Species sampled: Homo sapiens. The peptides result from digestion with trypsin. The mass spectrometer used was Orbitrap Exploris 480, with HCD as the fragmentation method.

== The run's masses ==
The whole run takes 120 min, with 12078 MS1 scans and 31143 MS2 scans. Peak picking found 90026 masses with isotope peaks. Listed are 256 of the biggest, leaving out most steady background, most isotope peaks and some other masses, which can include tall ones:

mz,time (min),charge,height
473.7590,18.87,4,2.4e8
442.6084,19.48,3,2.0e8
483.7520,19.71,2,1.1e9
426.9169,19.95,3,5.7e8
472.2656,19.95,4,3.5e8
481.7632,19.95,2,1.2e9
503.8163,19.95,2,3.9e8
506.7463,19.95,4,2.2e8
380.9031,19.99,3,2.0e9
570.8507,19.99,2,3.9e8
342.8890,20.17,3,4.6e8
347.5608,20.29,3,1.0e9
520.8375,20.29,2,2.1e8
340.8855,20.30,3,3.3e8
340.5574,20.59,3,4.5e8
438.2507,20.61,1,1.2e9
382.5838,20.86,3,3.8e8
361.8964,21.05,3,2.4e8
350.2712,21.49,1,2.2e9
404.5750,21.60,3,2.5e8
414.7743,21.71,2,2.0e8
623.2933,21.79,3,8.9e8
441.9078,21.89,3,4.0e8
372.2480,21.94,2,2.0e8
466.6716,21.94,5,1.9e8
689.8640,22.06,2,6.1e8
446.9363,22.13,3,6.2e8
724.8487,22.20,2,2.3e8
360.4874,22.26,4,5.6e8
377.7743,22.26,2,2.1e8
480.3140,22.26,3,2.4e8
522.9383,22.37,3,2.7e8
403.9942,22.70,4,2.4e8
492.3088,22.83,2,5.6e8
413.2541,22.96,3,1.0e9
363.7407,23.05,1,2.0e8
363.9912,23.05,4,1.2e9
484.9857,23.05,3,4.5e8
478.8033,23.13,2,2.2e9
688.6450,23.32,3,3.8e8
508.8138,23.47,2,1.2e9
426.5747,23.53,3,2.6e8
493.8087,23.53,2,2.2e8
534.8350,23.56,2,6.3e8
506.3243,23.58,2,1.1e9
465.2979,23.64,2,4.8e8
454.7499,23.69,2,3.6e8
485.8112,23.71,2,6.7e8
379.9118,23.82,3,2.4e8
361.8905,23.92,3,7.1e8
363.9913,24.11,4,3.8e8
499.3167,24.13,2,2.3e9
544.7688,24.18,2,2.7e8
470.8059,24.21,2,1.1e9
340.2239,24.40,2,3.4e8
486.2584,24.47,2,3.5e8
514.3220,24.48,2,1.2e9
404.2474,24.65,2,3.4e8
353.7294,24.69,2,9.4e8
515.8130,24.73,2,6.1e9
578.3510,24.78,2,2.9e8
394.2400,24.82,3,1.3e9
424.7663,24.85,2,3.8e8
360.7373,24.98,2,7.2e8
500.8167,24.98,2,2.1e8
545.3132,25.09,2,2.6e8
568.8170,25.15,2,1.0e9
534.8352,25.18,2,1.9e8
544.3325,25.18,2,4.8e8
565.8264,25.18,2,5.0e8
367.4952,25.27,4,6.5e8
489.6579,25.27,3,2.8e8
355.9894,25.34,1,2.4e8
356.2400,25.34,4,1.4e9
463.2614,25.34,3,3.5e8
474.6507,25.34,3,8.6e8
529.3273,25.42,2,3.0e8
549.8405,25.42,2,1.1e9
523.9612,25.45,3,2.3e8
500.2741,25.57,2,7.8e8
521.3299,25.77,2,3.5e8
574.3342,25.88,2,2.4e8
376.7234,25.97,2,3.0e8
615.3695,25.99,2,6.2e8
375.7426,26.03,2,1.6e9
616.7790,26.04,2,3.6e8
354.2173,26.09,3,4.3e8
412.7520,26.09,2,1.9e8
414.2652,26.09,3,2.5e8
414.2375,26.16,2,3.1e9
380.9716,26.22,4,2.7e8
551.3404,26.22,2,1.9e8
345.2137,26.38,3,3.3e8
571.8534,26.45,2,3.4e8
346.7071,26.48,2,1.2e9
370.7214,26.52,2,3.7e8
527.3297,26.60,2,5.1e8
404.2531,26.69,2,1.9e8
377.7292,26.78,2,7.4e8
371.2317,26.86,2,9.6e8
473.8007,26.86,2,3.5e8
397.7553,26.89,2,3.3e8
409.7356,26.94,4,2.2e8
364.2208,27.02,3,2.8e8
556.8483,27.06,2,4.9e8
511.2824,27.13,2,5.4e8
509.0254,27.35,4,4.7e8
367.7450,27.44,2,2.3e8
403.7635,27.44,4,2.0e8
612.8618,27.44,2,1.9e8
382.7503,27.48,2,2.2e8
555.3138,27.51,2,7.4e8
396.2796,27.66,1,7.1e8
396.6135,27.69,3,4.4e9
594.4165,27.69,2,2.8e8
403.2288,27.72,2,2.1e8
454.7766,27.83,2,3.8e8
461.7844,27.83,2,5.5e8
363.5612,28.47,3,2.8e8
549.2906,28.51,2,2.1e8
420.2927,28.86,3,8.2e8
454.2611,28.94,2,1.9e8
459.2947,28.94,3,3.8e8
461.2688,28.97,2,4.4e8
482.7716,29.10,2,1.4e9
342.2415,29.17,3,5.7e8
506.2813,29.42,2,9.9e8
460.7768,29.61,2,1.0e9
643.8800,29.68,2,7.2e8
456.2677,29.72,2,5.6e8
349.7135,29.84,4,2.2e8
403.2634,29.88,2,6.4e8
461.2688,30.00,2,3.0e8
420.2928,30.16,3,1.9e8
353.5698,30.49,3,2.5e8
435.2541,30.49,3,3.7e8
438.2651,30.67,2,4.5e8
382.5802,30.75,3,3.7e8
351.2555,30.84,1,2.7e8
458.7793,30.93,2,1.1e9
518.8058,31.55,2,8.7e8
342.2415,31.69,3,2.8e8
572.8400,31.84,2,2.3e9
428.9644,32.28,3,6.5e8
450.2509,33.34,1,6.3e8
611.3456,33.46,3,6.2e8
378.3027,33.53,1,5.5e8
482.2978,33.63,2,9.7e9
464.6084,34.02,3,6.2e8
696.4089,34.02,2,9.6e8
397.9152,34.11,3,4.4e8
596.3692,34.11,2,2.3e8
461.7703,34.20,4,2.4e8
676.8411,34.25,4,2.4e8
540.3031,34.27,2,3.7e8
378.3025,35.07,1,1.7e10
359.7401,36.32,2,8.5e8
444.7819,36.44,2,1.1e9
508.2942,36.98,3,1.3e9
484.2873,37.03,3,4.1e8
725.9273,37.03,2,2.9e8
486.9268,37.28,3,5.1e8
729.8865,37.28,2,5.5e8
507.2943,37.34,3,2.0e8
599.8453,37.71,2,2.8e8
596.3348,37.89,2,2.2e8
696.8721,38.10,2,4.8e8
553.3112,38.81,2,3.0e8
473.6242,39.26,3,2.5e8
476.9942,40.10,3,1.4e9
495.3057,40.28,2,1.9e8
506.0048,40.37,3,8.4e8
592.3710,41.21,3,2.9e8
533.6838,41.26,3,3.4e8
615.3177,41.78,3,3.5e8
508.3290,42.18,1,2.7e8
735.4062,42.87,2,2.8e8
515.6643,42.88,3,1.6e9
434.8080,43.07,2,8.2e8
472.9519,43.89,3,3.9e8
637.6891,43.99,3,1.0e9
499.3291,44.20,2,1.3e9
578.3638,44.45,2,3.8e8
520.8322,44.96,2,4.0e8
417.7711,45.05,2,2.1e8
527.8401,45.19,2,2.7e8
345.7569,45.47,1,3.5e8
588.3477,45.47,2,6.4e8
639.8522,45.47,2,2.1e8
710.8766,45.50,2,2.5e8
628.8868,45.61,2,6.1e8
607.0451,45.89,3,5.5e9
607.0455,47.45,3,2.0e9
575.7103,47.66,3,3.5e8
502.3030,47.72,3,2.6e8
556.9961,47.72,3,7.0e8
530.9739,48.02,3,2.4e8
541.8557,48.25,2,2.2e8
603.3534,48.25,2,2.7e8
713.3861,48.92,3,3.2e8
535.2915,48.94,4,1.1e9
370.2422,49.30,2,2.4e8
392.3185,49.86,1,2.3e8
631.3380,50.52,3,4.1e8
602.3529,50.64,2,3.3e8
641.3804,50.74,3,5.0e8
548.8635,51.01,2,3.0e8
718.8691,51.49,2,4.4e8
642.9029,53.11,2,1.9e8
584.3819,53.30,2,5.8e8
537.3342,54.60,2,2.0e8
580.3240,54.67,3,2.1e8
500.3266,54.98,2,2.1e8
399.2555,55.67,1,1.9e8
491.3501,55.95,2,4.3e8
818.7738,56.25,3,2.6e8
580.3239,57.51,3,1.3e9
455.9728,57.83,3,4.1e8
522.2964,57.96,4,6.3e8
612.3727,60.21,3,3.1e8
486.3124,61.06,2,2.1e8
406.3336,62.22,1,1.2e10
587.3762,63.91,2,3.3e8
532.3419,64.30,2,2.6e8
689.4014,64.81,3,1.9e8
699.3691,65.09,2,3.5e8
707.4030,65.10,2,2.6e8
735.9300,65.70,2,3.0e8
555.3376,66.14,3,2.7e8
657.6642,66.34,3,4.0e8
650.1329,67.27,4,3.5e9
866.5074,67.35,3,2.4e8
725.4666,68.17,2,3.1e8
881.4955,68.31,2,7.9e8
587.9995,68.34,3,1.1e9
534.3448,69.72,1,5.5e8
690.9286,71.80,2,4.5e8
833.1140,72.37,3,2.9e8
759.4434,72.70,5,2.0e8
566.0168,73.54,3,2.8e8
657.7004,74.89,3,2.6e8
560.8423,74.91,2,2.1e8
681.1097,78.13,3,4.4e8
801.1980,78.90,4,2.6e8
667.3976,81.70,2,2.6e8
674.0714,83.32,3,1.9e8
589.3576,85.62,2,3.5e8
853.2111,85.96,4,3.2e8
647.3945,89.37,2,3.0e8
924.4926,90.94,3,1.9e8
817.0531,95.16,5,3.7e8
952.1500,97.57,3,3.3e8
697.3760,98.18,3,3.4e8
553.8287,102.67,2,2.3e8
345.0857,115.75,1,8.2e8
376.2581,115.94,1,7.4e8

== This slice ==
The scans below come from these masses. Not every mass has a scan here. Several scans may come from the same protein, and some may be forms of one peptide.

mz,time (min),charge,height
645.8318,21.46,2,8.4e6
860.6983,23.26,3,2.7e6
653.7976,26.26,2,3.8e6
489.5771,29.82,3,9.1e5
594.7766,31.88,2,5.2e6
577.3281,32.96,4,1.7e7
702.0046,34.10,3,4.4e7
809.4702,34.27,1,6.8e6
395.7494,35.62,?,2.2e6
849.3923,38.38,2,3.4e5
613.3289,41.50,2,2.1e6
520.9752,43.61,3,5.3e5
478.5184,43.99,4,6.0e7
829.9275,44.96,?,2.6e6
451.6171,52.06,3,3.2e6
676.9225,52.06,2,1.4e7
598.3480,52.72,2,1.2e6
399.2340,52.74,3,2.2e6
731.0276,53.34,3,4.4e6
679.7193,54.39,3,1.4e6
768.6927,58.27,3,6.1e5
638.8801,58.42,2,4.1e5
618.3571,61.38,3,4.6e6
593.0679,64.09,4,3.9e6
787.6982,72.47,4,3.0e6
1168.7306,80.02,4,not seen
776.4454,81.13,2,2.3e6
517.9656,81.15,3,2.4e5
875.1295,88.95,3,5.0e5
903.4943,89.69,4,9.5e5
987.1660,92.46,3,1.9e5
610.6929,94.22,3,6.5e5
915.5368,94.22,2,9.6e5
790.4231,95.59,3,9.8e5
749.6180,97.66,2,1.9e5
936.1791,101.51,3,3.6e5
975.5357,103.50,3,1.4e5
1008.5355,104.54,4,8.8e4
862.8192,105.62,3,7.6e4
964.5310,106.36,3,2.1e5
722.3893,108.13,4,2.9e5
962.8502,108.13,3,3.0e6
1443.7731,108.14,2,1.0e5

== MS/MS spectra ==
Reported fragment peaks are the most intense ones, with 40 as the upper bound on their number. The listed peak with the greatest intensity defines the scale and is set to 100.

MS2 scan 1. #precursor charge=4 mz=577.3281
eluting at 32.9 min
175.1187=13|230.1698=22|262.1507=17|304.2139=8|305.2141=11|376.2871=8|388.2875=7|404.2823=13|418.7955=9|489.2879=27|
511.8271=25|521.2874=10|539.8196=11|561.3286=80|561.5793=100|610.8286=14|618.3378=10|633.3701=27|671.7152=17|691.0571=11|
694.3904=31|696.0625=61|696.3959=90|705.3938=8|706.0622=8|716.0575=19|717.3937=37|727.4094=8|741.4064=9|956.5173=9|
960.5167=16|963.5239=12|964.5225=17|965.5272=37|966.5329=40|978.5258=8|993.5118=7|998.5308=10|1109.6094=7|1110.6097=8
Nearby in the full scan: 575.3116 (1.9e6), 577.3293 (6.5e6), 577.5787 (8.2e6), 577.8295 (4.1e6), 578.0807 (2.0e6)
Match: (tmtpro)-VK(tmtpro)ADQDSEAM(ox)K(tmtpro)R (0.90)
Ion assignments:
175.1187 y1
304.2139 y2++
521.2874 y6++
404.2823 b1
418.7955 b2++
511.8271 b4++
633.3701 b6++
741.4064 b8++
489.2879 y6-CH4SO++
376.2871 a1
561.3286 prec-CH4SO++++
305.2141 cleaved tag
561.5793 prec-CH4SO++++ 13C

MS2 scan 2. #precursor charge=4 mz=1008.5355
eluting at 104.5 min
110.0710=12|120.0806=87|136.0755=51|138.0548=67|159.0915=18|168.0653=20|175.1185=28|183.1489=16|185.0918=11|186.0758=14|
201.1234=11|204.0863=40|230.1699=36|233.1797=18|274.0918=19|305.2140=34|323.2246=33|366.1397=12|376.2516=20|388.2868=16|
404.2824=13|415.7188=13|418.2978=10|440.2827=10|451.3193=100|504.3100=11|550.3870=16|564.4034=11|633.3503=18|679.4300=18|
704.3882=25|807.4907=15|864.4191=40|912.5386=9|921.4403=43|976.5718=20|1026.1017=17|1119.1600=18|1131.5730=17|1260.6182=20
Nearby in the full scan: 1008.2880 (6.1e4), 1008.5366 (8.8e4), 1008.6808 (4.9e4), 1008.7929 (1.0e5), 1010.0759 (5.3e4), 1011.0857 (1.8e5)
Match: (tmtpro)-AQEAC(cam)GPLEM(ox)DSALSVVQNLEK(tmtpro)DLQEVK(tmtpro) isolated at M+1 (0.99)
Ion assignments:
451.3193 y1
550.3870 y2
679.4300 y3
807.4907 y4
912.5386 y10++
976.5718 y11++
1026.1017 y12++
1119.1600 y14++
376.2516 b1
504.3100 b2
633.3503 b3
704.3882 b4
864.4191 b5
921.4403 b6
1131.5730 b8
1260.6182 b9
201.1234 internal LS
305.2140 cleaved tag

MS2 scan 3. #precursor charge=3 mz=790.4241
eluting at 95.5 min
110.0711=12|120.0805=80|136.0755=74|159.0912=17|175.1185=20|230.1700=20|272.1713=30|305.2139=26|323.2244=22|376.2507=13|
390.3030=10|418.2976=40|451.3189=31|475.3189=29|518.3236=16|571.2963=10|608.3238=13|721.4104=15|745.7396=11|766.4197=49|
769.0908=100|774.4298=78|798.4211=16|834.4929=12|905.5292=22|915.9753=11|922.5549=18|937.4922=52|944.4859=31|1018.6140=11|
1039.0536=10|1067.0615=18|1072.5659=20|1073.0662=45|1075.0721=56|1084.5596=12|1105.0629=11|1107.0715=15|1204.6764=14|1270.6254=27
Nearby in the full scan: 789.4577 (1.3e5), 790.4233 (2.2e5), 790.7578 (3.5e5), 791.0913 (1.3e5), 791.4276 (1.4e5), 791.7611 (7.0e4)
Match: (tmtpro)-LGPSDYFGEIALLM(ox)NRPR (0.90)
Ion assignments:
175.1185 y1
272.1713 y2
798.4211 y13++
418.2976 b1
475.3189 b2
774.4298 b5
937.4922 b6
1084.5596 b7
1270.6254 b9
922.5549 y8-CH4SO
766.4197 y13-CH4SO++
390.3030 a1
769.0908 prec-CH4SO+++
120.0805 Imm-F
136.0755 Imm-Y
305.2139 cleaved tag

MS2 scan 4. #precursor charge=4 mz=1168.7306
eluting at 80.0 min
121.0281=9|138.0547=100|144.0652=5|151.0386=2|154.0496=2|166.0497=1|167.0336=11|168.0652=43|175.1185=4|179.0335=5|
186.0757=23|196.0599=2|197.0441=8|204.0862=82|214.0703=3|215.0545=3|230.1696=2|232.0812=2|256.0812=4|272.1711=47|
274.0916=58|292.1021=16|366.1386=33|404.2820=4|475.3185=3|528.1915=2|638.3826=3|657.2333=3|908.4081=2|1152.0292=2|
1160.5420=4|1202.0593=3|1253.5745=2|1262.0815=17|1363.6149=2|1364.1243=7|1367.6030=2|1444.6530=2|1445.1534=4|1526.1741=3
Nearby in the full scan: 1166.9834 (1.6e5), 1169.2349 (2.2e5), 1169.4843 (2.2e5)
Match: (tmtpro)-VAYSNDSANWTEYQDPR with an N-glycan of about 2352 Da, composition not settled (0.90)
Ion assignments:
175.1185 y1
272.1711 y2
908.4081 y7
404.2820 b1
475.3185 b2
638.3826 b3
138.0547 HexNAc fragment
144.0652 HexNAc fragment
168.0652 HexNAc-2H2O
186.0757 HexNAc-H2O
204.0862 HexNAc
274.0916 NeuAc-H2O
292.1021 NeuAc
366.1386 HexHexNAc
528.1915 Hex2HexNAc
657.2333 HexHexNAcNeuAc
1160.5420 Y0++
1262.0815 Y1++
1363.6149 Y2++
1444.6530 Y3++
1364.1243 Y2++ 13C
1445.1534 Y3++ 13C

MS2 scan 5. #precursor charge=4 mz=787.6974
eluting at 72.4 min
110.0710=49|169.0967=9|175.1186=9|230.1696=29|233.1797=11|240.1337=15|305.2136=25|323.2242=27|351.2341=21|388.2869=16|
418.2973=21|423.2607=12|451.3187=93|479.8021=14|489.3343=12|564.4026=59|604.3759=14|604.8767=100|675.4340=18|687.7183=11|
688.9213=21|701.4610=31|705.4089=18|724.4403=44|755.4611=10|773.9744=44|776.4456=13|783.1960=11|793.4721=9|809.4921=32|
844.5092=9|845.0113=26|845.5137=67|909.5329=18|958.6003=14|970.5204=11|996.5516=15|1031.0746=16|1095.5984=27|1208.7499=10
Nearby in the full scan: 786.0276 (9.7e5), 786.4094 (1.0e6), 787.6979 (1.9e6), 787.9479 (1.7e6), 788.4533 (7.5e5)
Match: (tmtpro)-LASEAK(tmtpro)PAAVAAENEEIGSHIK(tmtpro) (0.99)
Ion assignments:
451.3187 y1
564.4026 y2
701.4610 y3
351.2341 y3++
845.5137 y5
423.2607 y5++
958.6003 y6
479.8021 y6++
970.5204 y16++
418.2973 b1
489.3343 b2
705.4089 b4
776.4456 b5
1208.7499 b6
604.8767 b6++
688.9213 b8++
724.4403 b9++
773.9744 b10++
809.4921 b11++
845.0113 b12++
909.5329 b13++
1031.0746 b15++
1095.5984 b16++
783.1960 prec-H2O++++
169.0967 internal PA
240.1337 internal PAA
110.0710 Imm-H
305.2136 cleaved tag

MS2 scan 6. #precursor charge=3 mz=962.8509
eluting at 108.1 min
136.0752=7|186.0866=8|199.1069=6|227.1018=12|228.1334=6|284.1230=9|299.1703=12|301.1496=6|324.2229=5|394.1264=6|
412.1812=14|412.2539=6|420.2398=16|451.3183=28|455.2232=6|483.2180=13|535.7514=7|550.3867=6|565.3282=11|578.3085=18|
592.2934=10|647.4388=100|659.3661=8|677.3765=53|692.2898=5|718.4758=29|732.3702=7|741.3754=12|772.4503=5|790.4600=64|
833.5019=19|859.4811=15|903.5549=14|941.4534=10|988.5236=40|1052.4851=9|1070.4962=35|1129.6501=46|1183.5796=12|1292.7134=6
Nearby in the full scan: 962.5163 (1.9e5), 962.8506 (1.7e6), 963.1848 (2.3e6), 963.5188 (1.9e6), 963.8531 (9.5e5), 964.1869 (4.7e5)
Match: (tmtpro)-DGTVLC(triox)ELINALYPEGQAPVK(tmtpro) (0.90)
Ion assignments:
451.3183 y1
550.3867 y2
647.4388 y3
324.2229 y3++
718.4758 y4
903.5549 y6
1129.6501 y8
565.3282 y8++
1292.7134 y9
420.2398 b1
578.3085 b3
677.3765 b4
790.4600 b5
941.4534 b6
1070.4962 b7
1183.5796 b8
659.3661 b4-H2O
772.4503 b5-H2O
1052.4851 b7-H2O
186.0866 internal NA
199.1069 internal PE-CO
227.1018 internal PE
228.1334 internal IN
284.1230 internal PEG
299.1703 internal INA
394.1264 internal LC(triox)E
412.1812 internal PEGQ
412.2539 internal LINA
483.2180 internal PEGQA
136.0752 Imm-Y

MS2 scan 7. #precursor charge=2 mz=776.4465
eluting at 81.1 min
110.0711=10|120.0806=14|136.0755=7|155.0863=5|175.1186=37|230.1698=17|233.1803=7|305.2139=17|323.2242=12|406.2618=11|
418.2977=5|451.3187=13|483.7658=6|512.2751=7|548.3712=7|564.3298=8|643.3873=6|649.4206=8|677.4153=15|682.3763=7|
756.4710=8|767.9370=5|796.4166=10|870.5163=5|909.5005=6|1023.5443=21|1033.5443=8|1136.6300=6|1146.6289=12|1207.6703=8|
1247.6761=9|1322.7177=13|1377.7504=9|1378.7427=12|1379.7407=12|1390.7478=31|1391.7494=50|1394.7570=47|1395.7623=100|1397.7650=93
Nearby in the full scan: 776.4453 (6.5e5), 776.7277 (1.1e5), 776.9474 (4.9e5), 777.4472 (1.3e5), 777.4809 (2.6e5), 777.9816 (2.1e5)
Match: (tmtpro)-TLM(diox)NLGGLAVAR (0.90)
Ion assignments:
175.1186 y1
643.3873 y7
756.4710 y8
870.5163 y9
1033.5443 y10
1146.6289 y11
406.2618 b1
682.3763 b3
796.4166 b4
909.5005 b5
1023.5443 b7
1136.6300 b8
1207.6703 b9
767.9370 prec-NH3++
305.2139 cleaved tag

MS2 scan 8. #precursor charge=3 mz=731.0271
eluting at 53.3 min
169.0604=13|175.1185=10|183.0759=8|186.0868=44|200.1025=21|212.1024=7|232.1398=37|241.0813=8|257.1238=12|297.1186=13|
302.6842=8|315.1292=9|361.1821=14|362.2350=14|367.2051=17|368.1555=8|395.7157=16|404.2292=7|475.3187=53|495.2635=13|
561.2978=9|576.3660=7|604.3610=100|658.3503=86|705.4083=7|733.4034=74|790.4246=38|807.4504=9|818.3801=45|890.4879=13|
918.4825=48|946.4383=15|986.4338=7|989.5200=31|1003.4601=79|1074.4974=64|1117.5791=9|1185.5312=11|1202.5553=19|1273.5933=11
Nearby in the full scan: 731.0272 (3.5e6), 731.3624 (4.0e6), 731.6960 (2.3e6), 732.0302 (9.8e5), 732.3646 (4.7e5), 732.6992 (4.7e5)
Match: (tmtpro)-GLEEGQAQAGQC(cam)PSLEGR (0.99)
Ion assignments:
175.1185 y1
232.1398 y2
361.1821 y3
561.2978 y5
658.3503 y6
818.3801 y7
946.4383 y8
1003.4601 y9
1074.4974 y10
1202.5553 y11
1273.5933 y12
362.2350 b1
475.3187 b2
604.3610 b3
733.4034 b4
790.4246 b5
918.4825 b6
989.5200 b7
1117.5791 b8
986.4338 y9-NH3
1185.5312 y11-NH3
576.3660 a3
705.4083 a4
890.4879 a6
186.0868 internal GQ
200.1025 internal QA
257.1238 internal GQA
297.1186 internal EGQ-H2O
315.1292 internal EGQ

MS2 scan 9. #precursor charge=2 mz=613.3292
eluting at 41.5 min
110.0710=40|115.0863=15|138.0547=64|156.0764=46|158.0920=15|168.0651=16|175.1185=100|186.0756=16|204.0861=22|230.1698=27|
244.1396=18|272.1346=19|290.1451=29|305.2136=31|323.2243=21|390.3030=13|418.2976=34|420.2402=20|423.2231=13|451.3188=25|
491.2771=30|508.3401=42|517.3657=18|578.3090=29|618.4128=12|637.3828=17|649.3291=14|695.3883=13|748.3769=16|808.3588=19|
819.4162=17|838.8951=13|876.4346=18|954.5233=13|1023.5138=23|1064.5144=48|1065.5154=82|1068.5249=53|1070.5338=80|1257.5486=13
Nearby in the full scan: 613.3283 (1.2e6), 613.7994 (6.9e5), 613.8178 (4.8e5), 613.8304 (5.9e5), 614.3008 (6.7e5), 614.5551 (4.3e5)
Match: (tmtpro)-IVTC(cam)GTDR (0.99)
Ion assignments:
175.1185 y1
290.1451 y2
808.3588 y7
418.2976 b1
517.3657 b2
618.4128 b3
158.0920 y1-NH3
272.1346 y2-H2O
390.3030 a1
305.2136 cleaved tag

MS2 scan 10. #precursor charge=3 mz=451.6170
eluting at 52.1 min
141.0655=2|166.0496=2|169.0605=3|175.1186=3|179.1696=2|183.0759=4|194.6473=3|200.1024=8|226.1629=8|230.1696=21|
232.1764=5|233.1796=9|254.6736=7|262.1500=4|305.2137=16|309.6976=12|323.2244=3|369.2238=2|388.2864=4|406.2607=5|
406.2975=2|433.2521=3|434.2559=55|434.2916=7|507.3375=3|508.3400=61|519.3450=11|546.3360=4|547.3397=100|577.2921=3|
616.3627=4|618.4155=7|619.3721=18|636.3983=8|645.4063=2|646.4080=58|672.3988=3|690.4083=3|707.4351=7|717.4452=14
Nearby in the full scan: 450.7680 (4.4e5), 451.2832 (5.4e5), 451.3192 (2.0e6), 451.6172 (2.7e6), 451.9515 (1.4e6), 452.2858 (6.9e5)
Match: (tmtpro)-ELVAQGK(tmtpro) (0.90) or (tmtpro)-EIVAQGK(tmtpro) (0.05)
Ion assignments (top candidate):
226.1629 y1++
508.3400 y2
254.6736 y2++
636.3983 y3
707.4351 y4
434.2559 b1
547.3397 b2
646.4080 b3
717.4452 b4
434.2916 y1-NH3
619.3721 y3-NH3
690.4083 y4-NH3
406.2607 a1
519.3450 a2
618.4155 a3
200.1024 internal AQ
305.2137 cleaved tag

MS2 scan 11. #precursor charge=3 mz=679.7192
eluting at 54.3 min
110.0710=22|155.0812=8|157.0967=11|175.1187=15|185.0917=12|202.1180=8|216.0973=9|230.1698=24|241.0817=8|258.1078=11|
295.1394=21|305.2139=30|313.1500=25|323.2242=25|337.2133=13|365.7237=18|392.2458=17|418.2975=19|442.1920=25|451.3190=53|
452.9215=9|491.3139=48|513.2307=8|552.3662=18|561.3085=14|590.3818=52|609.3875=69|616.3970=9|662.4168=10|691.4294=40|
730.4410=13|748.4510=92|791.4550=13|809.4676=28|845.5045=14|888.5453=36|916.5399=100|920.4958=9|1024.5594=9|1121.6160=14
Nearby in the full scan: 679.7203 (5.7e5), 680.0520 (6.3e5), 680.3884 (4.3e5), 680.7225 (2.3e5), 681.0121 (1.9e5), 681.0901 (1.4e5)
Match: (tmtpro)-SVVTGPAPSQEAGTK(tmtpro) (0.99)
Ion assignments:
451.3190 y1
552.3662 y2
609.3875 y3
809.4676 y5
1024.5594 y7
1121.6160 y8
561.3085 y8++
392.2458 b1
491.3139 b2
590.3818 b3
691.4294 b4
748.4510 b5
845.5045 b6
916.5399 b7
662.4168 y4-H2O
791.4550 y5-H2O
920.4958 y6-NH3
730.4410 b5-H2O
888.5453 a7
155.0812 internal GP
157.0967 internal PS-CO
185.0917 internal PS
216.0973 internal SQ
258.1078 internal QE
295.1394 internal PSQ-H2O
313.1500 internal PSQ
442.1920 internal PSQE
513.2307 internal PSQEA
305.2139 cleaved tag

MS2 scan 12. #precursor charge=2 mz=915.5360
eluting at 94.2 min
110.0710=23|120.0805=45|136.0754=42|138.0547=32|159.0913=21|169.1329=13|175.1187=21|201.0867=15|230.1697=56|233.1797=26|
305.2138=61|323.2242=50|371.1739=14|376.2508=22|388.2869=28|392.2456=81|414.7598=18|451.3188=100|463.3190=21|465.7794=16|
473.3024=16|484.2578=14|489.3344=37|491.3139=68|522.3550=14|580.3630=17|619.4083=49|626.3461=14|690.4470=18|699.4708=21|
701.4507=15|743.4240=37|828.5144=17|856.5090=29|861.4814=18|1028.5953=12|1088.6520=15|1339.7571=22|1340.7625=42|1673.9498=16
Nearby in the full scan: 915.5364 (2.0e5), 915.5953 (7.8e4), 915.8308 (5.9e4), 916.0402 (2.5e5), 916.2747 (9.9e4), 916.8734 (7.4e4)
Match: (tmtpro)-SVPLC(cam)ILYEK(tmtpro) (0.99)
Ion assignments:
451.3188 y1
580.3630 y2
743.4240 y3
856.5090 y4
1339.7571 y8
392.2456 b1
491.3139 b2
701.4507 b4
861.4814 b5
473.3024 b2-H2O
463.3190 a2
371.1739 internal PLC(cam)
484.2578 internal PLC(cam)I
136.0754 Imm-Y
305.2138 cleaved tag

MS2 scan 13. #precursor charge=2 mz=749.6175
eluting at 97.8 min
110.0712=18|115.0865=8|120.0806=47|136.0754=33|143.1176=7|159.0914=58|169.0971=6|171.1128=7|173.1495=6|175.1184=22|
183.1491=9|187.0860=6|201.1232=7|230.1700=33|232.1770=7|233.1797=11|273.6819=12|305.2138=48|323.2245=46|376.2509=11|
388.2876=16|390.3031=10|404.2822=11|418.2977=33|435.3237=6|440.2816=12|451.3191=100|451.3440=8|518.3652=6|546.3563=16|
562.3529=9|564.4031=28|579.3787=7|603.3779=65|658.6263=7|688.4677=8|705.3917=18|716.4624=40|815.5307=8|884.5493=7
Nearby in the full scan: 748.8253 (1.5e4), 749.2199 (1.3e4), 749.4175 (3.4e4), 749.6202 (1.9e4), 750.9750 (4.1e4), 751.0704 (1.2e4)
Match: no reliable match

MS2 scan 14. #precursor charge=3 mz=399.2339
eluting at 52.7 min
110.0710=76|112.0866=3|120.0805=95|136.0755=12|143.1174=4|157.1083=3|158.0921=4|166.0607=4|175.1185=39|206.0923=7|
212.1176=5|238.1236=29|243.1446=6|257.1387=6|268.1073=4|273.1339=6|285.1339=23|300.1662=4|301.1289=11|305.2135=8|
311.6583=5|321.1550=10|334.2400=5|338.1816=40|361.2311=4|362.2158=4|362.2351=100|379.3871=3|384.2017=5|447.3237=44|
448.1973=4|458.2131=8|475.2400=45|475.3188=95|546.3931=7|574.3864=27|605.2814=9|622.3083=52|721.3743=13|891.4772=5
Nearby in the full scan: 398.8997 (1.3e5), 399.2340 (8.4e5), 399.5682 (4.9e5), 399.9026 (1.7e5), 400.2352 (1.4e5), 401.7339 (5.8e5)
Match: (tmtpro)-GIVFHYR (0.99)
Ion assignments:
175.1185 y1
338.1816 y2
475.2400 y3
238.1236 y3++
622.3083 y4
311.6583 y4++
721.3743 y5
362.2351 b1
475.3188 b2
574.3864 b3
157.1083 y1-H2O
158.0921 y1-NH3
321.1550 y2-NH3
458.2131 y3-NH3
605.2814 y4-NH3
334.2400 a1
447.3237 a2
546.3931 a3
257.1387 internal FH-CO
273.1339 internal HY-CO
285.1339 internal FH
301.1289 internal HY
384.2017 internal VFH
448.1973 internal FHY
110.0710 Imm-H
112.0866 Imm-R-NH3
120.0805 Imm-F
136.0755 Imm-Y
305.2135 cleaved tag

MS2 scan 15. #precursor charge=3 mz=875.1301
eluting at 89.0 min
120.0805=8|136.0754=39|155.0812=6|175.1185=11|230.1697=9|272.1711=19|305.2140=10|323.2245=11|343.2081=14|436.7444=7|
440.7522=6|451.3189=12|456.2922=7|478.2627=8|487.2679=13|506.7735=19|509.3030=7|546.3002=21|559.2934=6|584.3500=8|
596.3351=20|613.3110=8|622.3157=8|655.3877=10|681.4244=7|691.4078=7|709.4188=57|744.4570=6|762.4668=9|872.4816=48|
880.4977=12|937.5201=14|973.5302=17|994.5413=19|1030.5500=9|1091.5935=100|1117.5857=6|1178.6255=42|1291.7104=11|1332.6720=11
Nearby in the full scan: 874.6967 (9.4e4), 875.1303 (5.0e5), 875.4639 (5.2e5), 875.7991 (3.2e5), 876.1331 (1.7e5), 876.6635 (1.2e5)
Match: (tmtpro)-GFSLYTGSSGALSPGGPQAQIAPR (0.99)
Ion assignments:
175.1185 y1
272.1711 y2
343.2081 y3
456.2922 y4
584.3500 y5
655.3877 y6
880.4977 y8
440.7522 y8++
937.5201 y9
994.5413 y10
1091.5935 y11
546.3002 y11++
1178.6255 y12
1291.7104 y13
509.3030 b2
596.3351 b3
709.4188 b4
872.4816 b5
973.5302 b6
1030.5500 b7
1117.5857 b8
1332.6720 b11
691.4078 b4-H2O
681.4244 a4
155.0812 internal PG
120.0805 Imm-F
136.0754 Imm-Y
305.2140 cleaved tag

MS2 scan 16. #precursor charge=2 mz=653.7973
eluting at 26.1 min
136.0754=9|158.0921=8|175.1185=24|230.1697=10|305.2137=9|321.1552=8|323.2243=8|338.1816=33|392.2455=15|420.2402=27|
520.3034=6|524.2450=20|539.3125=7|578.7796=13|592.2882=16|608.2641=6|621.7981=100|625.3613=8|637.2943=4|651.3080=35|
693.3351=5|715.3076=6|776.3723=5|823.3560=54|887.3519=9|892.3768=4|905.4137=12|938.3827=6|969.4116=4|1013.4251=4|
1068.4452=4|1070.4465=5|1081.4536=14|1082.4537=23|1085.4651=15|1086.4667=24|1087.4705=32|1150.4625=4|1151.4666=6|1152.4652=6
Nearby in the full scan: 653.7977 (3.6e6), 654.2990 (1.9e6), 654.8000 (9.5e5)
Match: (tmtpro)-N(deam)GDTM(ox)EYR (0.99)
Ion assignments:
175.1185 y1
338.1816 y2
715.3076 y5
887.3519 y7
420.2402 b1
592.2882 b3
693.3351 b4
969.4116 b6
158.0921 y1-NH3
321.1552 y2-NH3
651.3080 y5-CH4SO
823.3560 y7-CH4SO
776.3723 b5-CH4SO
905.4137 b6-CH4SO
392.2455 a1
621.7981 prec-CH4SO++
136.0754 Imm-Y
305.2137 cleaved tag

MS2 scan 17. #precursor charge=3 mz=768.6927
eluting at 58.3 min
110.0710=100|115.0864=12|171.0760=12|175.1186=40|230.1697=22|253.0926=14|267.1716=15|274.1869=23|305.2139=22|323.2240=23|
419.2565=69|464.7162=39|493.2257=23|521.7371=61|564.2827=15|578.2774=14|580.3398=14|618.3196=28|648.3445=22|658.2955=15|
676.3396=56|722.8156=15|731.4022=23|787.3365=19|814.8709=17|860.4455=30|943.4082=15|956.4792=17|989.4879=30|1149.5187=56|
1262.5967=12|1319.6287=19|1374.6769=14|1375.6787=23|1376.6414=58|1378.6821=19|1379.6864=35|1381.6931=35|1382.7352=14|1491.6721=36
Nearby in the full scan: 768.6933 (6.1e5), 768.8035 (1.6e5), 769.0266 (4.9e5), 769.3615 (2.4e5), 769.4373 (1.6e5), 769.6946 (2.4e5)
Match: (tmtpro)-NPC(cam)HN(deam)GGLC(cam)EEISQEVR (0.99)
Ion assignments:
175.1186 y1
274.1869 y2
618.3196 y5
731.4022 y6
860.4455 y7
989.4879 y8
1149.5187 y9
1262.5967 y10
1319.6287 y11
1376.6414 y12
1491.6721 y13
814.8709 y14++
943.4082 y16++
419.2565 b1
676.3396 b3
464.7162 b5++
493.2257 b6++
521.7371 b7++
578.2774 b8++
658.2955 b9++
722.8156 b10++
787.3365 b11++
648.3445 a3
253.0926 internal HN(deam)
110.0710 Imm-H
305.2139 cleaved tag

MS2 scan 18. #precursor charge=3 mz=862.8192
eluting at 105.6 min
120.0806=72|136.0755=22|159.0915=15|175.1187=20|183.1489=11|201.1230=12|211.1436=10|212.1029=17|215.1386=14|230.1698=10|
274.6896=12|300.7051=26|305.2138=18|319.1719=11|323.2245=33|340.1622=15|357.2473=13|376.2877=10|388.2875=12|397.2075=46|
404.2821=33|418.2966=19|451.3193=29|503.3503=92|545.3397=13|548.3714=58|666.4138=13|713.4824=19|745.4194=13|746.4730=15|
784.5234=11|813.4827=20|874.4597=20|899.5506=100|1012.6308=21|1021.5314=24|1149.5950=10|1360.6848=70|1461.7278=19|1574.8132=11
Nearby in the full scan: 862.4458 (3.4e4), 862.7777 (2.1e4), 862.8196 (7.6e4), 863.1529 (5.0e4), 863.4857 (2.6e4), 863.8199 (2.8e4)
Match: (tmtpro)-VVPLADIITPNQFEAELLSGR (0.99)
Ion assignments:
175.1187 y1
319.1719 y3
545.3397 y5
745.4194 y7
874.4597 y8
1021.5314 y9
1149.5950 y10
1360.6848 y12
1461.7278 y13
1574.8132 y14
404.2821 b1
503.3503 b2
713.4824 b4
784.5234 b5
899.5506 b6
1012.6308 b7
376.2877 a1
183.1489 internal PL-CO
201.1230 internal LS
211.1436 internal PL
212.1029 internal PN
215.1386 internal IT
340.1622 internal PNQ
397.2075 internal PLAD
120.0806 Imm-F
305.2138 cleaved tag

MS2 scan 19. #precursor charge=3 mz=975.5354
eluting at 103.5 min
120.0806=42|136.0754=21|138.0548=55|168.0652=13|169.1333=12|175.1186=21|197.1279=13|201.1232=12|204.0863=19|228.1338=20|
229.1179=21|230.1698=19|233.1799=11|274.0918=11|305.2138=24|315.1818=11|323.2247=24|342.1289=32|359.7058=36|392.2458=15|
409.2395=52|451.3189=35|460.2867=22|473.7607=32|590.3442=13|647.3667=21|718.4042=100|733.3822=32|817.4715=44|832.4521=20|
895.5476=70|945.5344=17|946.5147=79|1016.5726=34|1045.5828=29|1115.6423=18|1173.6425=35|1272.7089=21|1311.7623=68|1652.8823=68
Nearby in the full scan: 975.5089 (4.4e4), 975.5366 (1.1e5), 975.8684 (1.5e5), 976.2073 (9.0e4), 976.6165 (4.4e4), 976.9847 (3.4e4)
Match: (tmtpro)-SPTGAVEVQVPEDPVVALVGTDATLR (0.99)
Ion assignments:
175.1186 y1
460.2867 y4
733.3822 y7
832.4521 y8
945.5344 y9
1016.5726 y10
1115.6423 y11
1311.7623 y13
1652.8823 y16
392.2458 b1
590.3442 b3
647.3667 b4
718.4042 b5
817.4715 b6
946.5147 b7
1045.5828 b8
1173.6425 b9
1272.7089 b10
169.1333 internal VP-CO
197.1279 internal VP
201.1232 internal VE-CO
228.1338 internal VQ
229.1179 internal VE
342.1289 internal PED
305.2138 cleaved tag

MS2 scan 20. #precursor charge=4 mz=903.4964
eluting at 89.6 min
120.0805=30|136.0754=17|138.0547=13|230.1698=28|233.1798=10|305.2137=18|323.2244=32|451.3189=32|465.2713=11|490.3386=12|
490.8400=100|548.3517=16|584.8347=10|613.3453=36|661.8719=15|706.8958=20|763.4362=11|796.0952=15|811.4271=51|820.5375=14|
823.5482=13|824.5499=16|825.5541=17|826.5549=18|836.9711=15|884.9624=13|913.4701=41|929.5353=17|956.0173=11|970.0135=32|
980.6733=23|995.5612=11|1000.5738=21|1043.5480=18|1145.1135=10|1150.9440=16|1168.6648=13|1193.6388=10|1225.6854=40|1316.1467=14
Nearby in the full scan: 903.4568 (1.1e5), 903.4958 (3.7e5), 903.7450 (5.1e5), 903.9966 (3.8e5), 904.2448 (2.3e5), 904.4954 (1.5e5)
Match: (tmtpro)-ERIPEAPAGPPSDFGLFLSDDDPK(tmtpro)K(tmtpro) (0.99)
Ion assignments:
451.3189 y1
980.6733 y3
490.8400 y3++
548.3517 y4++
706.8958 y7++
763.4362 y8++
836.9711 y9++
995.5612 y12++
1145.1135 y15++
1193.6388 y16++
796.0952 y16+++
929.5353 b5
465.2713 b5++
1000.5738 b6
1168.6648 b8
584.8347 b8++
1225.6854 b9
613.3453 b9++
661.8719 b10++
811.4271 b13++
884.9624 b14++
913.4701 b15++
970.0135 b16++
1043.5480 b17++
1316.1467 b22++
120.0805 Imm-F
305.2137 cleaved tag

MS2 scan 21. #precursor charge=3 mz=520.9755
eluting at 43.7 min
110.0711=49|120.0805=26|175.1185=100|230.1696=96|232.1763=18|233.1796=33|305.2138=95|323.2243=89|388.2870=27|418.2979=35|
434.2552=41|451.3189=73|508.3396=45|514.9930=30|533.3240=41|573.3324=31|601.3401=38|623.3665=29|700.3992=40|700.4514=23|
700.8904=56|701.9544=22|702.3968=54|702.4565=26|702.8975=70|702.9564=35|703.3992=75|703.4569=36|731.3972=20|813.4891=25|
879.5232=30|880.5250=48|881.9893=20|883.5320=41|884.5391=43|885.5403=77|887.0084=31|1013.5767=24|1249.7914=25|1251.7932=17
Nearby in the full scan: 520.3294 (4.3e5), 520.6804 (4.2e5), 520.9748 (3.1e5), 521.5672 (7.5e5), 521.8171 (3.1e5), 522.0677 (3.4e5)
Match: (tmtpro)-SRAELVGQLQR (0.99)
Ion assignments:
175.1185 y1
601.3401 y5
700.3992 y6
813.4891 y7
1013.5767 y9
573.3324 b8++
731.3972 b4-NH3
305.2138 cleaved tag

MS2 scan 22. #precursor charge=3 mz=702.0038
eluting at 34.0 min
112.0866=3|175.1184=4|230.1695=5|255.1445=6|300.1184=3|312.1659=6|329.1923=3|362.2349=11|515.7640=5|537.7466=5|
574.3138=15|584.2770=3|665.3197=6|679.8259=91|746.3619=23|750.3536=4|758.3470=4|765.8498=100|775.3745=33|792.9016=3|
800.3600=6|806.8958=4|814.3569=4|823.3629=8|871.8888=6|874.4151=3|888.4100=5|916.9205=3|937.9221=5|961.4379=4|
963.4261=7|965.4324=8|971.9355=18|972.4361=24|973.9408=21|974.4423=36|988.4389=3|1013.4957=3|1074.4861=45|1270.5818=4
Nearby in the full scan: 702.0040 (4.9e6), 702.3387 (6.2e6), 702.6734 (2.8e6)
Match: not identified

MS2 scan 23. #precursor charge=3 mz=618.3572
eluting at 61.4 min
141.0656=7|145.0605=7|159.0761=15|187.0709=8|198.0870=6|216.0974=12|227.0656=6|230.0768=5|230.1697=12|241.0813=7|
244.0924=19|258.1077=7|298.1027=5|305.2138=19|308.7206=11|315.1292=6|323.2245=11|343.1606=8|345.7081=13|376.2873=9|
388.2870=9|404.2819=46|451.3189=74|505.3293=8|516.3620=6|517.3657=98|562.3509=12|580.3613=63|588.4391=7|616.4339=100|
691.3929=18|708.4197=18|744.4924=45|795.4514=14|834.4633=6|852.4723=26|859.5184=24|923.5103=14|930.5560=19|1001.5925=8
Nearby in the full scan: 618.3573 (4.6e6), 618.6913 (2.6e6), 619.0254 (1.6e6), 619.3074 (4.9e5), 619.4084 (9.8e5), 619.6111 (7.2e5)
Match: (tmtpro)-VLVQN(deam)AAGSQEK(tmtpro) (0.98)
Ion assignments:
451.3189 y1
580.3613 y2
708.4197 y3
795.4514 y4
852.4723 y5
923.5103 y6
404.2819 b1
517.3657 b2
616.4339 b3
744.4924 b4
859.5184 b5
930.5560 b6
1001.5925 b7
562.3509 y2-H2O
691.3929 y3-NH3
345.7081 y3-H2O++
834.4633 y5-H2O
376.2873 a1
588.4391 a3
145.0605 internal GS
159.0761 internal N(deam)A-CO
187.0709 internal N(deam)A
198.0870 internal SQ-H2O
216.0974 internal SQ
244.0924 internal QN(deam)
258.1077 internal QE
315.1292 internal QN(deam)A
343.1606 internal VQN(deam)
305.2138 cleaved tag

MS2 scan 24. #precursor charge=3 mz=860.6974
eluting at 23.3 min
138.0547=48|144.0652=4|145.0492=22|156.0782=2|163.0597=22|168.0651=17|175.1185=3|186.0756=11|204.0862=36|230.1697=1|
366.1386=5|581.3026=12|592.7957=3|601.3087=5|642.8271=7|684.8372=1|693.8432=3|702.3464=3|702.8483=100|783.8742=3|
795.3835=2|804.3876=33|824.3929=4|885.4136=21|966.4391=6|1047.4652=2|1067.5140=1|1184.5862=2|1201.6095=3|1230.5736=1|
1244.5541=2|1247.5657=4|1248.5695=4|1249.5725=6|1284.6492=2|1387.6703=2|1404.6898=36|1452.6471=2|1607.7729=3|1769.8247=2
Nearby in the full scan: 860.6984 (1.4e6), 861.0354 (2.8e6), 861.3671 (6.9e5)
Match: (tmtpro)-SN(HexNAc2Hex6)DSGVYR (0.90)
Ion assignments:
175.1185 y1
581.3026 y5
138.0547 HexNAc fragment
144.0652 HexNAc fragment
168.0651 HexNAc-2H2O
186.0756 HexNAc-H2O
204.0862 HexNAc
366.1386 HexHexNAc
601.3087 Y0++
702.8483 Y1++
804.3876 Y2++
885.4136 Y3++
966.4391 Y4++
1047.4652 Y5++
1201.6095 Y0
1404.6898 Y1
1607.7729 Y2
1769.8247 Y3

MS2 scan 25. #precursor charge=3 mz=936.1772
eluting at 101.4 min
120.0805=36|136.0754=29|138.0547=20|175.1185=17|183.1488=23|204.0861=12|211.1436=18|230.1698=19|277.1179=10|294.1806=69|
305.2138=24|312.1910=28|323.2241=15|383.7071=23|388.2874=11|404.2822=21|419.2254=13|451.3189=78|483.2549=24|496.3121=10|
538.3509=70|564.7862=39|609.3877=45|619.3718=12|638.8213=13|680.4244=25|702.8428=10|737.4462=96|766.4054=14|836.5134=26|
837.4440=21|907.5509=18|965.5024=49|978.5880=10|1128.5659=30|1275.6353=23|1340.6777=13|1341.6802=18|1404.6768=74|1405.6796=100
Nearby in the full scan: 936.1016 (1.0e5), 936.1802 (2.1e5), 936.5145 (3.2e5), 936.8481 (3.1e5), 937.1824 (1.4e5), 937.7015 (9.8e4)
Match: (tmtpro)-VSQM(ox)AQYFEPLTLAAVGAASK(tmtpro) (0.99)
Ion assignments:
451.3189 y1
538.3509 y2
609.3877 y3
680.4244 y4
737.4462 y5
836.5134 y6
907.5509 y7
978.5880 y8
404.2822 b1
619.3718 b3
766.4054 b4
837.4440 b5
965.5024 b6
1128.5659 b7
1275.6353 b8
1404.6768 b9
1340.6777 b9-CH4SO
183.1488 internal PL-CO
211.1436 internal PL
277.1179 internal FE
294.1806 internal PLT-H2O
312.1910 internal PLT
496.3121 internal PLTLA
120.0805 Imm-F
136.0754 Imm-Y
305.2138 cleaved tag
1341.6802 b9-CH4SO 13C
1405.6796 b9 13C

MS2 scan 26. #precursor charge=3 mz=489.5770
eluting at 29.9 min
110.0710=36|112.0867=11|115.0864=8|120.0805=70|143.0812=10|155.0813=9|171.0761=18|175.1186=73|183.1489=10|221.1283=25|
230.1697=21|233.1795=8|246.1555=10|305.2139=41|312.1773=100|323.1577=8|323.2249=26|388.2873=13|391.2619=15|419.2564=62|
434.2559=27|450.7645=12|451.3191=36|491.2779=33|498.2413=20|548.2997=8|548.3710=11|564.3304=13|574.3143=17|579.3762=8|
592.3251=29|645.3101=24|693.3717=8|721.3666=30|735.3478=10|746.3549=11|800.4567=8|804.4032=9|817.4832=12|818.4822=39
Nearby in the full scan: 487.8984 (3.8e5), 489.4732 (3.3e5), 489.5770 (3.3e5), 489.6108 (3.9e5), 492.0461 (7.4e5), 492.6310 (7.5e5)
Match: (tmtpro)-EGTETFADHR (0.99)
Ion assignments:
175.1186 y1
312.1773 y2
498.2413 y4
645.3101 y5
323.1577 y5++
746.3549 y6
434.2559 b1
491.2779 b2
592.3251 b3
721.3666 b4
574.3143 b3-H2O
804.4032 b5-H2O
564.3304 a3
693.3717 a4
110.0710 Imm-H
112.0867 Imm-R-NH3
120.0805 Imm-F
305.2139 cleaved tag

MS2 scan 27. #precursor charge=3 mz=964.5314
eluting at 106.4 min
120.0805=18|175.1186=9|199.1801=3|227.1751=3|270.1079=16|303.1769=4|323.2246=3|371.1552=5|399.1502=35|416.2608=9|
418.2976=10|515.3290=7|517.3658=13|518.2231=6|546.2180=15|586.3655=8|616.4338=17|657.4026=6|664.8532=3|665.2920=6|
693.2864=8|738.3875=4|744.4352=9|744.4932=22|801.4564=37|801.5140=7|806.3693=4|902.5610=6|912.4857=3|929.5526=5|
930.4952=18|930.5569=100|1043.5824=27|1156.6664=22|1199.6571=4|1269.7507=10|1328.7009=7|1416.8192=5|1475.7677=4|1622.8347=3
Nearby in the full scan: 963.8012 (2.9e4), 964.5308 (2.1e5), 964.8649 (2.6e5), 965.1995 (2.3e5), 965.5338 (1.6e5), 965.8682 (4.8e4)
Match: (tmtpro)-IVVQGEPGDEFFIILEGSAAVLQR (0.99)
Ion assignments:
175.1186 y1
303.1769 y2
416.2608 y3
515.3290 y4
586.3655 y5
657.4026 y6
744.4352 y7
801.4564 y8
930.4952 y9
1043.5824 y10
1156.6664 y11
1269.7507 y12
1416.8192 y13
418.2976 b1
517.3658 b2
616.4338 b3
744.4932 b4
801.5140 b5
930.5569 b6
1199.6571 b9
1328.7009 b10
1475.7677 b11
1622.8347 b12
912.4857 y9-H2O
902.5610 a6
199.1801 internal II-CO
227.1751 internal II
270.1079 internal PGD
399.1502 internal EPGD
546.2180 internal PGDEF
693.2864 internal PGDEFF
120.0805 Imm-F

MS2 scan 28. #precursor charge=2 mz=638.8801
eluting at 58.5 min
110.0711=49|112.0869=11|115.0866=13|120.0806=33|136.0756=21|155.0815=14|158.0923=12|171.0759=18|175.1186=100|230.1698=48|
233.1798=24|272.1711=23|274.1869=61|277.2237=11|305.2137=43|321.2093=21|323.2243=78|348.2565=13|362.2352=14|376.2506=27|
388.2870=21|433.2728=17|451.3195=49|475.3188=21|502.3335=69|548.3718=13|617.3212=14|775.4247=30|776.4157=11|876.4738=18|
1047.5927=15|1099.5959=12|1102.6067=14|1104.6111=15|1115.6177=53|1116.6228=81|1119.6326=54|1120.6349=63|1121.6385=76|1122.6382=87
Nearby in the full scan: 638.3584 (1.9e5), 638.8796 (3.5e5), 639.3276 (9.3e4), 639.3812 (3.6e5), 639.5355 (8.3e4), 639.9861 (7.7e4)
Match: (tmtpro)-AVGQDTLLR (0.99)
Ion assignments:
175.1186 y1
502.3335 y4
376.2506 b1
475.3188 b2
775.4247 b5
876.4738 b6
158.0923 y1-NH3
348.2565 a1
112.0869 Imm-R-NH3
305.2137 cleaved tag

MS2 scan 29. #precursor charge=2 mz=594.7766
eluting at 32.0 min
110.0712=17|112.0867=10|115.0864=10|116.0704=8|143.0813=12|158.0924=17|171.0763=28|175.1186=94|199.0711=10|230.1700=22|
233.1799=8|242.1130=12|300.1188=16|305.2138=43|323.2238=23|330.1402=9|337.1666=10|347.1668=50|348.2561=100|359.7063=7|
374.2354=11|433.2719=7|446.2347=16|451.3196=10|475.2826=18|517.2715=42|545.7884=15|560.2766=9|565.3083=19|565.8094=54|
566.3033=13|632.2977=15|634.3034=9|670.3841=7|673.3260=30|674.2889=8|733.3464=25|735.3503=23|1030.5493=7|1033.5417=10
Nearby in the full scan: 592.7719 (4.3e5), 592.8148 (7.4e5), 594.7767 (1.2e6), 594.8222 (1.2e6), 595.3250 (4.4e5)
Match: no confident match

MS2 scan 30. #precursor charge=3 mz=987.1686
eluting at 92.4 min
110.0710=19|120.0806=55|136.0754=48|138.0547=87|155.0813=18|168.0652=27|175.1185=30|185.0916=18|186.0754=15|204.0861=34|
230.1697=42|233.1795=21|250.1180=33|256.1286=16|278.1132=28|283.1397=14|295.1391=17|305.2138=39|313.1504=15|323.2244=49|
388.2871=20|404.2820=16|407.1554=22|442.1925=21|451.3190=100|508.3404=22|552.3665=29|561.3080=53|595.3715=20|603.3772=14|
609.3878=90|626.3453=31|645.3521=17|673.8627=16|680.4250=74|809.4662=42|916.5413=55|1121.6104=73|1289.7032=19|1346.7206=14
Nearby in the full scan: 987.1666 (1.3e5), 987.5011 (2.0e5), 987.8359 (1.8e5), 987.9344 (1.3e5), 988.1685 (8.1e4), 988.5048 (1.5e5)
Compared with scan 11, this peptide measures about 922.35 Da heavier. Recurring here: scan 11's y1, y2, y3, y5, y8 and y8++.
Match: NYEASVDSLTFSVVTGPAPSQEAGTK(tmtpro) (0.90)
Ion assignments:
451.3190 y1
552.3665 y2
609.3878 y3
680.4250 y4
809.4662 y5
1121.6104 y8
561.3080 y8++
1289.7032 y10
645.3521 y10++
1346.7206 y11
673.8627 y11++
278.1132 b2
407.1554 b3
250.1180 a2
155.0813 internal GP
185.0916 internal PS
256.1286 internal TGP
295.1391 internal PSQ-H2O
313.1504 internal PSQ
442.1925 internal PSQE
120.0806 Imm-F
136.0754 Imm-Y
305.2138 cleaved tag

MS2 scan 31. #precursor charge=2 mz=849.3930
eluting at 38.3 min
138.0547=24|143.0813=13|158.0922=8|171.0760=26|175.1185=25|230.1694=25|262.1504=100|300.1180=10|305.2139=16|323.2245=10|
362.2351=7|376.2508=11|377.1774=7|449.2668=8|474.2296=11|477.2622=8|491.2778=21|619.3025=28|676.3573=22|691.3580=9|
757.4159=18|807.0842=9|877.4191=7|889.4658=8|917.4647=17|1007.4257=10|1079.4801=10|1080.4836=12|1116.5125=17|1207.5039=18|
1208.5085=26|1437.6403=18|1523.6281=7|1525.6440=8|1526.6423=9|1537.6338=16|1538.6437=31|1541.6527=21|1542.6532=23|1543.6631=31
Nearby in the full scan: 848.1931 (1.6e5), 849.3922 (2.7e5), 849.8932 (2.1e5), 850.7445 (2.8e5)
Match: (tmtpro)-ADAEGESDLEN(deam)SR (0.99)
Ion assignments:
175.1185 y1
262.1504 y2
377.1774 y3
619.3025 y5
1007.4257 y9
1207.5039 y11
376.2508 b1
491.2778 b2
691.3580 b4
877.4191 b6
1079.4801 b8
158.0922 y1-NH3
305.2139 cleaved tag
1080.4836 b8 13C
1208.5085 y11 13C

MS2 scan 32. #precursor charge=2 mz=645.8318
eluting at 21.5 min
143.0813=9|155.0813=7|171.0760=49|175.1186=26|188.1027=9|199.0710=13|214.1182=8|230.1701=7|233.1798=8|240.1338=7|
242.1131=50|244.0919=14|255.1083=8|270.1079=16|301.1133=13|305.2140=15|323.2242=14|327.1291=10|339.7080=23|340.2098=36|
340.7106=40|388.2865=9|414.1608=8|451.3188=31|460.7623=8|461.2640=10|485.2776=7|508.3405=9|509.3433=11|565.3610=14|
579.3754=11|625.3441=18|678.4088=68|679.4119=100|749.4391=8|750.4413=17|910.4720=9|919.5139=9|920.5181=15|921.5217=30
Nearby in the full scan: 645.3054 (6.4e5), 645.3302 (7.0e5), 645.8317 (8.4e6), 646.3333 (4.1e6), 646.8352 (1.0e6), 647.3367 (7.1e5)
Match: unidentified

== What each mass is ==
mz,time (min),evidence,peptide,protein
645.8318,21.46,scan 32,unlabelled,-
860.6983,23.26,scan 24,(tmtpro)-SN(HexNAc2Hex6)DSGVYR,ACAN
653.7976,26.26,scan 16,(tmtpro)-N(deam)GDTM(ox)EYR,TLN1
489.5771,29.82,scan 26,(tmtpro)-EGTETFADHR,TLN1
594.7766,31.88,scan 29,unlabelled,-
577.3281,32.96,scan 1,(tmtpro)-VK(tmtpro)ADQDSEAM(ox)K(tmtpro)R,TLN1
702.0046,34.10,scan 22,unlabelled,-
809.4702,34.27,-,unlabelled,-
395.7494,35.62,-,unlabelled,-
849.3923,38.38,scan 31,(tmtpro)-ADAEGESDLEN(deam)SR,TLN1
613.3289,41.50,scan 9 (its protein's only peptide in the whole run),(tmtpro)-IVTC(cam)GTDR,ARPC1B (rests on one peptide)
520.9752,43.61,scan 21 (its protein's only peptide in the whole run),(tmtpro)-SRAELVGQLQR,LHPP (rests on one peptide)
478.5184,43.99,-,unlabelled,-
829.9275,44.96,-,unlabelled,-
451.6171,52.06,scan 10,(tmtpro)-ELVAQGK(tmtpro),TLN1 (or a close relative)
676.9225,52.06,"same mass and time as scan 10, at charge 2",(tmtpro)-ELVAQGK(tmtpro),TLN1 (or a close relative)
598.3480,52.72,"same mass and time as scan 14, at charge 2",(tmtpro)-GIVFHYR,ACAN
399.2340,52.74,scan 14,(tmtpro)-GIVFHYR,ACAN
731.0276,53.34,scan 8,(tmtpro)-GLEEGQAQAGQC(cam)PSLEGR,EMILIN1
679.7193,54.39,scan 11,(tmtpro)-SVVTGPAPSQEAGTK(tmtpro),TGM2
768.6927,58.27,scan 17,(tmtpro)-NPC(cam)HN(deam)GGLC(cam)EEISQEVR,MFGE8
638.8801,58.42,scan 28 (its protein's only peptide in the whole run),(tmtpro)-AVGQDTLLR,WRNIP1 (rests on one peptide)
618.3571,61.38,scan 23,(tmtpro)-VLVQN(deam)AAGSQEK(tmtpro),TLN1
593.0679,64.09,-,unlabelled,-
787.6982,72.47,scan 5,(tmtpro)-LASEAK(tmtpro)PAAVAAENEEIGSHIK(tmtpro),TLN1
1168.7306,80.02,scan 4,"(tmtpro)-VAYSNDSANWTEYQDPR, glycosylated (about 2352 Da of glycan, composition uncertain)",MFGE8
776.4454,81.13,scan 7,(tmtpro)-TLM(diox)NLGGLAVAR,TAGLN2
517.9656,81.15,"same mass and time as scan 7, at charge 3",(tmtpro)-TLM(diox)NLGGLAVAR,TAGLN2
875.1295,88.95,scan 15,(tmtpro)-GFSLYTGSSGALSPGGPQAQIAPR,EMILIN1
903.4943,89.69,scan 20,(tmtpro)-ERIPEAPAGPPSDFGLFLSDDDPK(tmtpro)K(tmtpro),TLN1
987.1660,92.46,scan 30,NYEASVDSLTFSVVTGPAPSQEAGTK(tmtpro),TGM2
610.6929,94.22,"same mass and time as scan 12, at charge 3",(tmtpro)-SVPLC(cam)ILYEK(tmtpro),TGM2
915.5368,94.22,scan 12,(tmtpro)-SVPLC(cam)ILYEK(tmtpro),TGM2
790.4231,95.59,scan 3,(tmtpro)-LGPSDYFGEIALLM(ox)NRPR,PRKAR1A
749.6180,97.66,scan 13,unlabelled,-
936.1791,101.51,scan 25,(tmtpro)-VSQM(ox)AQYFEPLTLAAVGAASK(tmtpro),TLN1
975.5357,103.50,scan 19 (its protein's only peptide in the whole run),(tmtpro)-SPTGAVEVQVPEDPVVALVGTDATLR,CD276 (rests on one peptide)
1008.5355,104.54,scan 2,(tmtpro)-AQEAC(cam)GPLEM(ox)DSALSVVQNLEK(tmtpro)DLQEVK(tmtpro) isolated at M+1,TLN1
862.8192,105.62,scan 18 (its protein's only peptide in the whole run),(tmtpro)-VVPLADIITPNQFEAELLSGR,PDXK (rests on one peptide)
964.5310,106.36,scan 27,(tmtpro)-IVVQGEPGDEFFIILEGSAAVLQR,PRKAR1A
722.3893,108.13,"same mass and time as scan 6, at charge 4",(tmtpro)-DGTVLC(triox)ELINALYPEGQAPVK(tmtpro),TAGLN2
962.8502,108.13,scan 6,(tmtpro)-DGTVLC(triox)ELINALYPEGQAPVK(tmtpro),TAGLN2
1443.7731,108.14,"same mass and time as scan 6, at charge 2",(tmtpro)-DGTVLC(triox)ELINALYPEGQAPVK(tmtpro),TAGLN2

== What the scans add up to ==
- Scans 1, 2, 5, 10, 16, 20, 23, 25, 26 and 31: 10 peptides of Talin-1 (TLN1, Q9Y490). These scans cover residues 34-58, 75-82, 842-854, 1041-1068, 1731-1751, 1896-1917, 2007-2016, 2032-2043, 2369-2375 and 2444-2455 of its 2541 residues. 1 of the peptides could also come from a close relative.
- Scans 3 and 27: 2 peptides of cAMP-dependent protein kinase type I-alpha regulatory subunit (PRKAR1A, P10644). These scans cover residues 282-305 and 318-335 of its 381 residues.
- Scans 4 and 17: 2 peptides of Lactadherin (MFGE8, Q08431). These scans cover residues 30-46 and 321-337 of its 387 residues.
- Scans 6 and 7: 2 peptides of Transgelin-2 (TAGLN2, P37802). These scans cover residues 58-78 and 128-139 of its 199 residues.
- Scans 8 and 15: 2 peptides of EMILIN-1 (EMILIN1, Q9Y6C2). These scans cover residues 28-51 and 709-726 of its 1016 residues.
- Scans 11, 12 and 30: 3 peptides of Protein-glutamine gamma-glutamyltransferase 2 (TGM2, P21980). These scans cover residues 49-74 and 541-550 of its 687 residues.
- Scans 14 and 24: 2 peptides of Aggrecan core protein (ACAN, P16112). These scans cover residues 125-132 and 152-158 of its 2530 residues.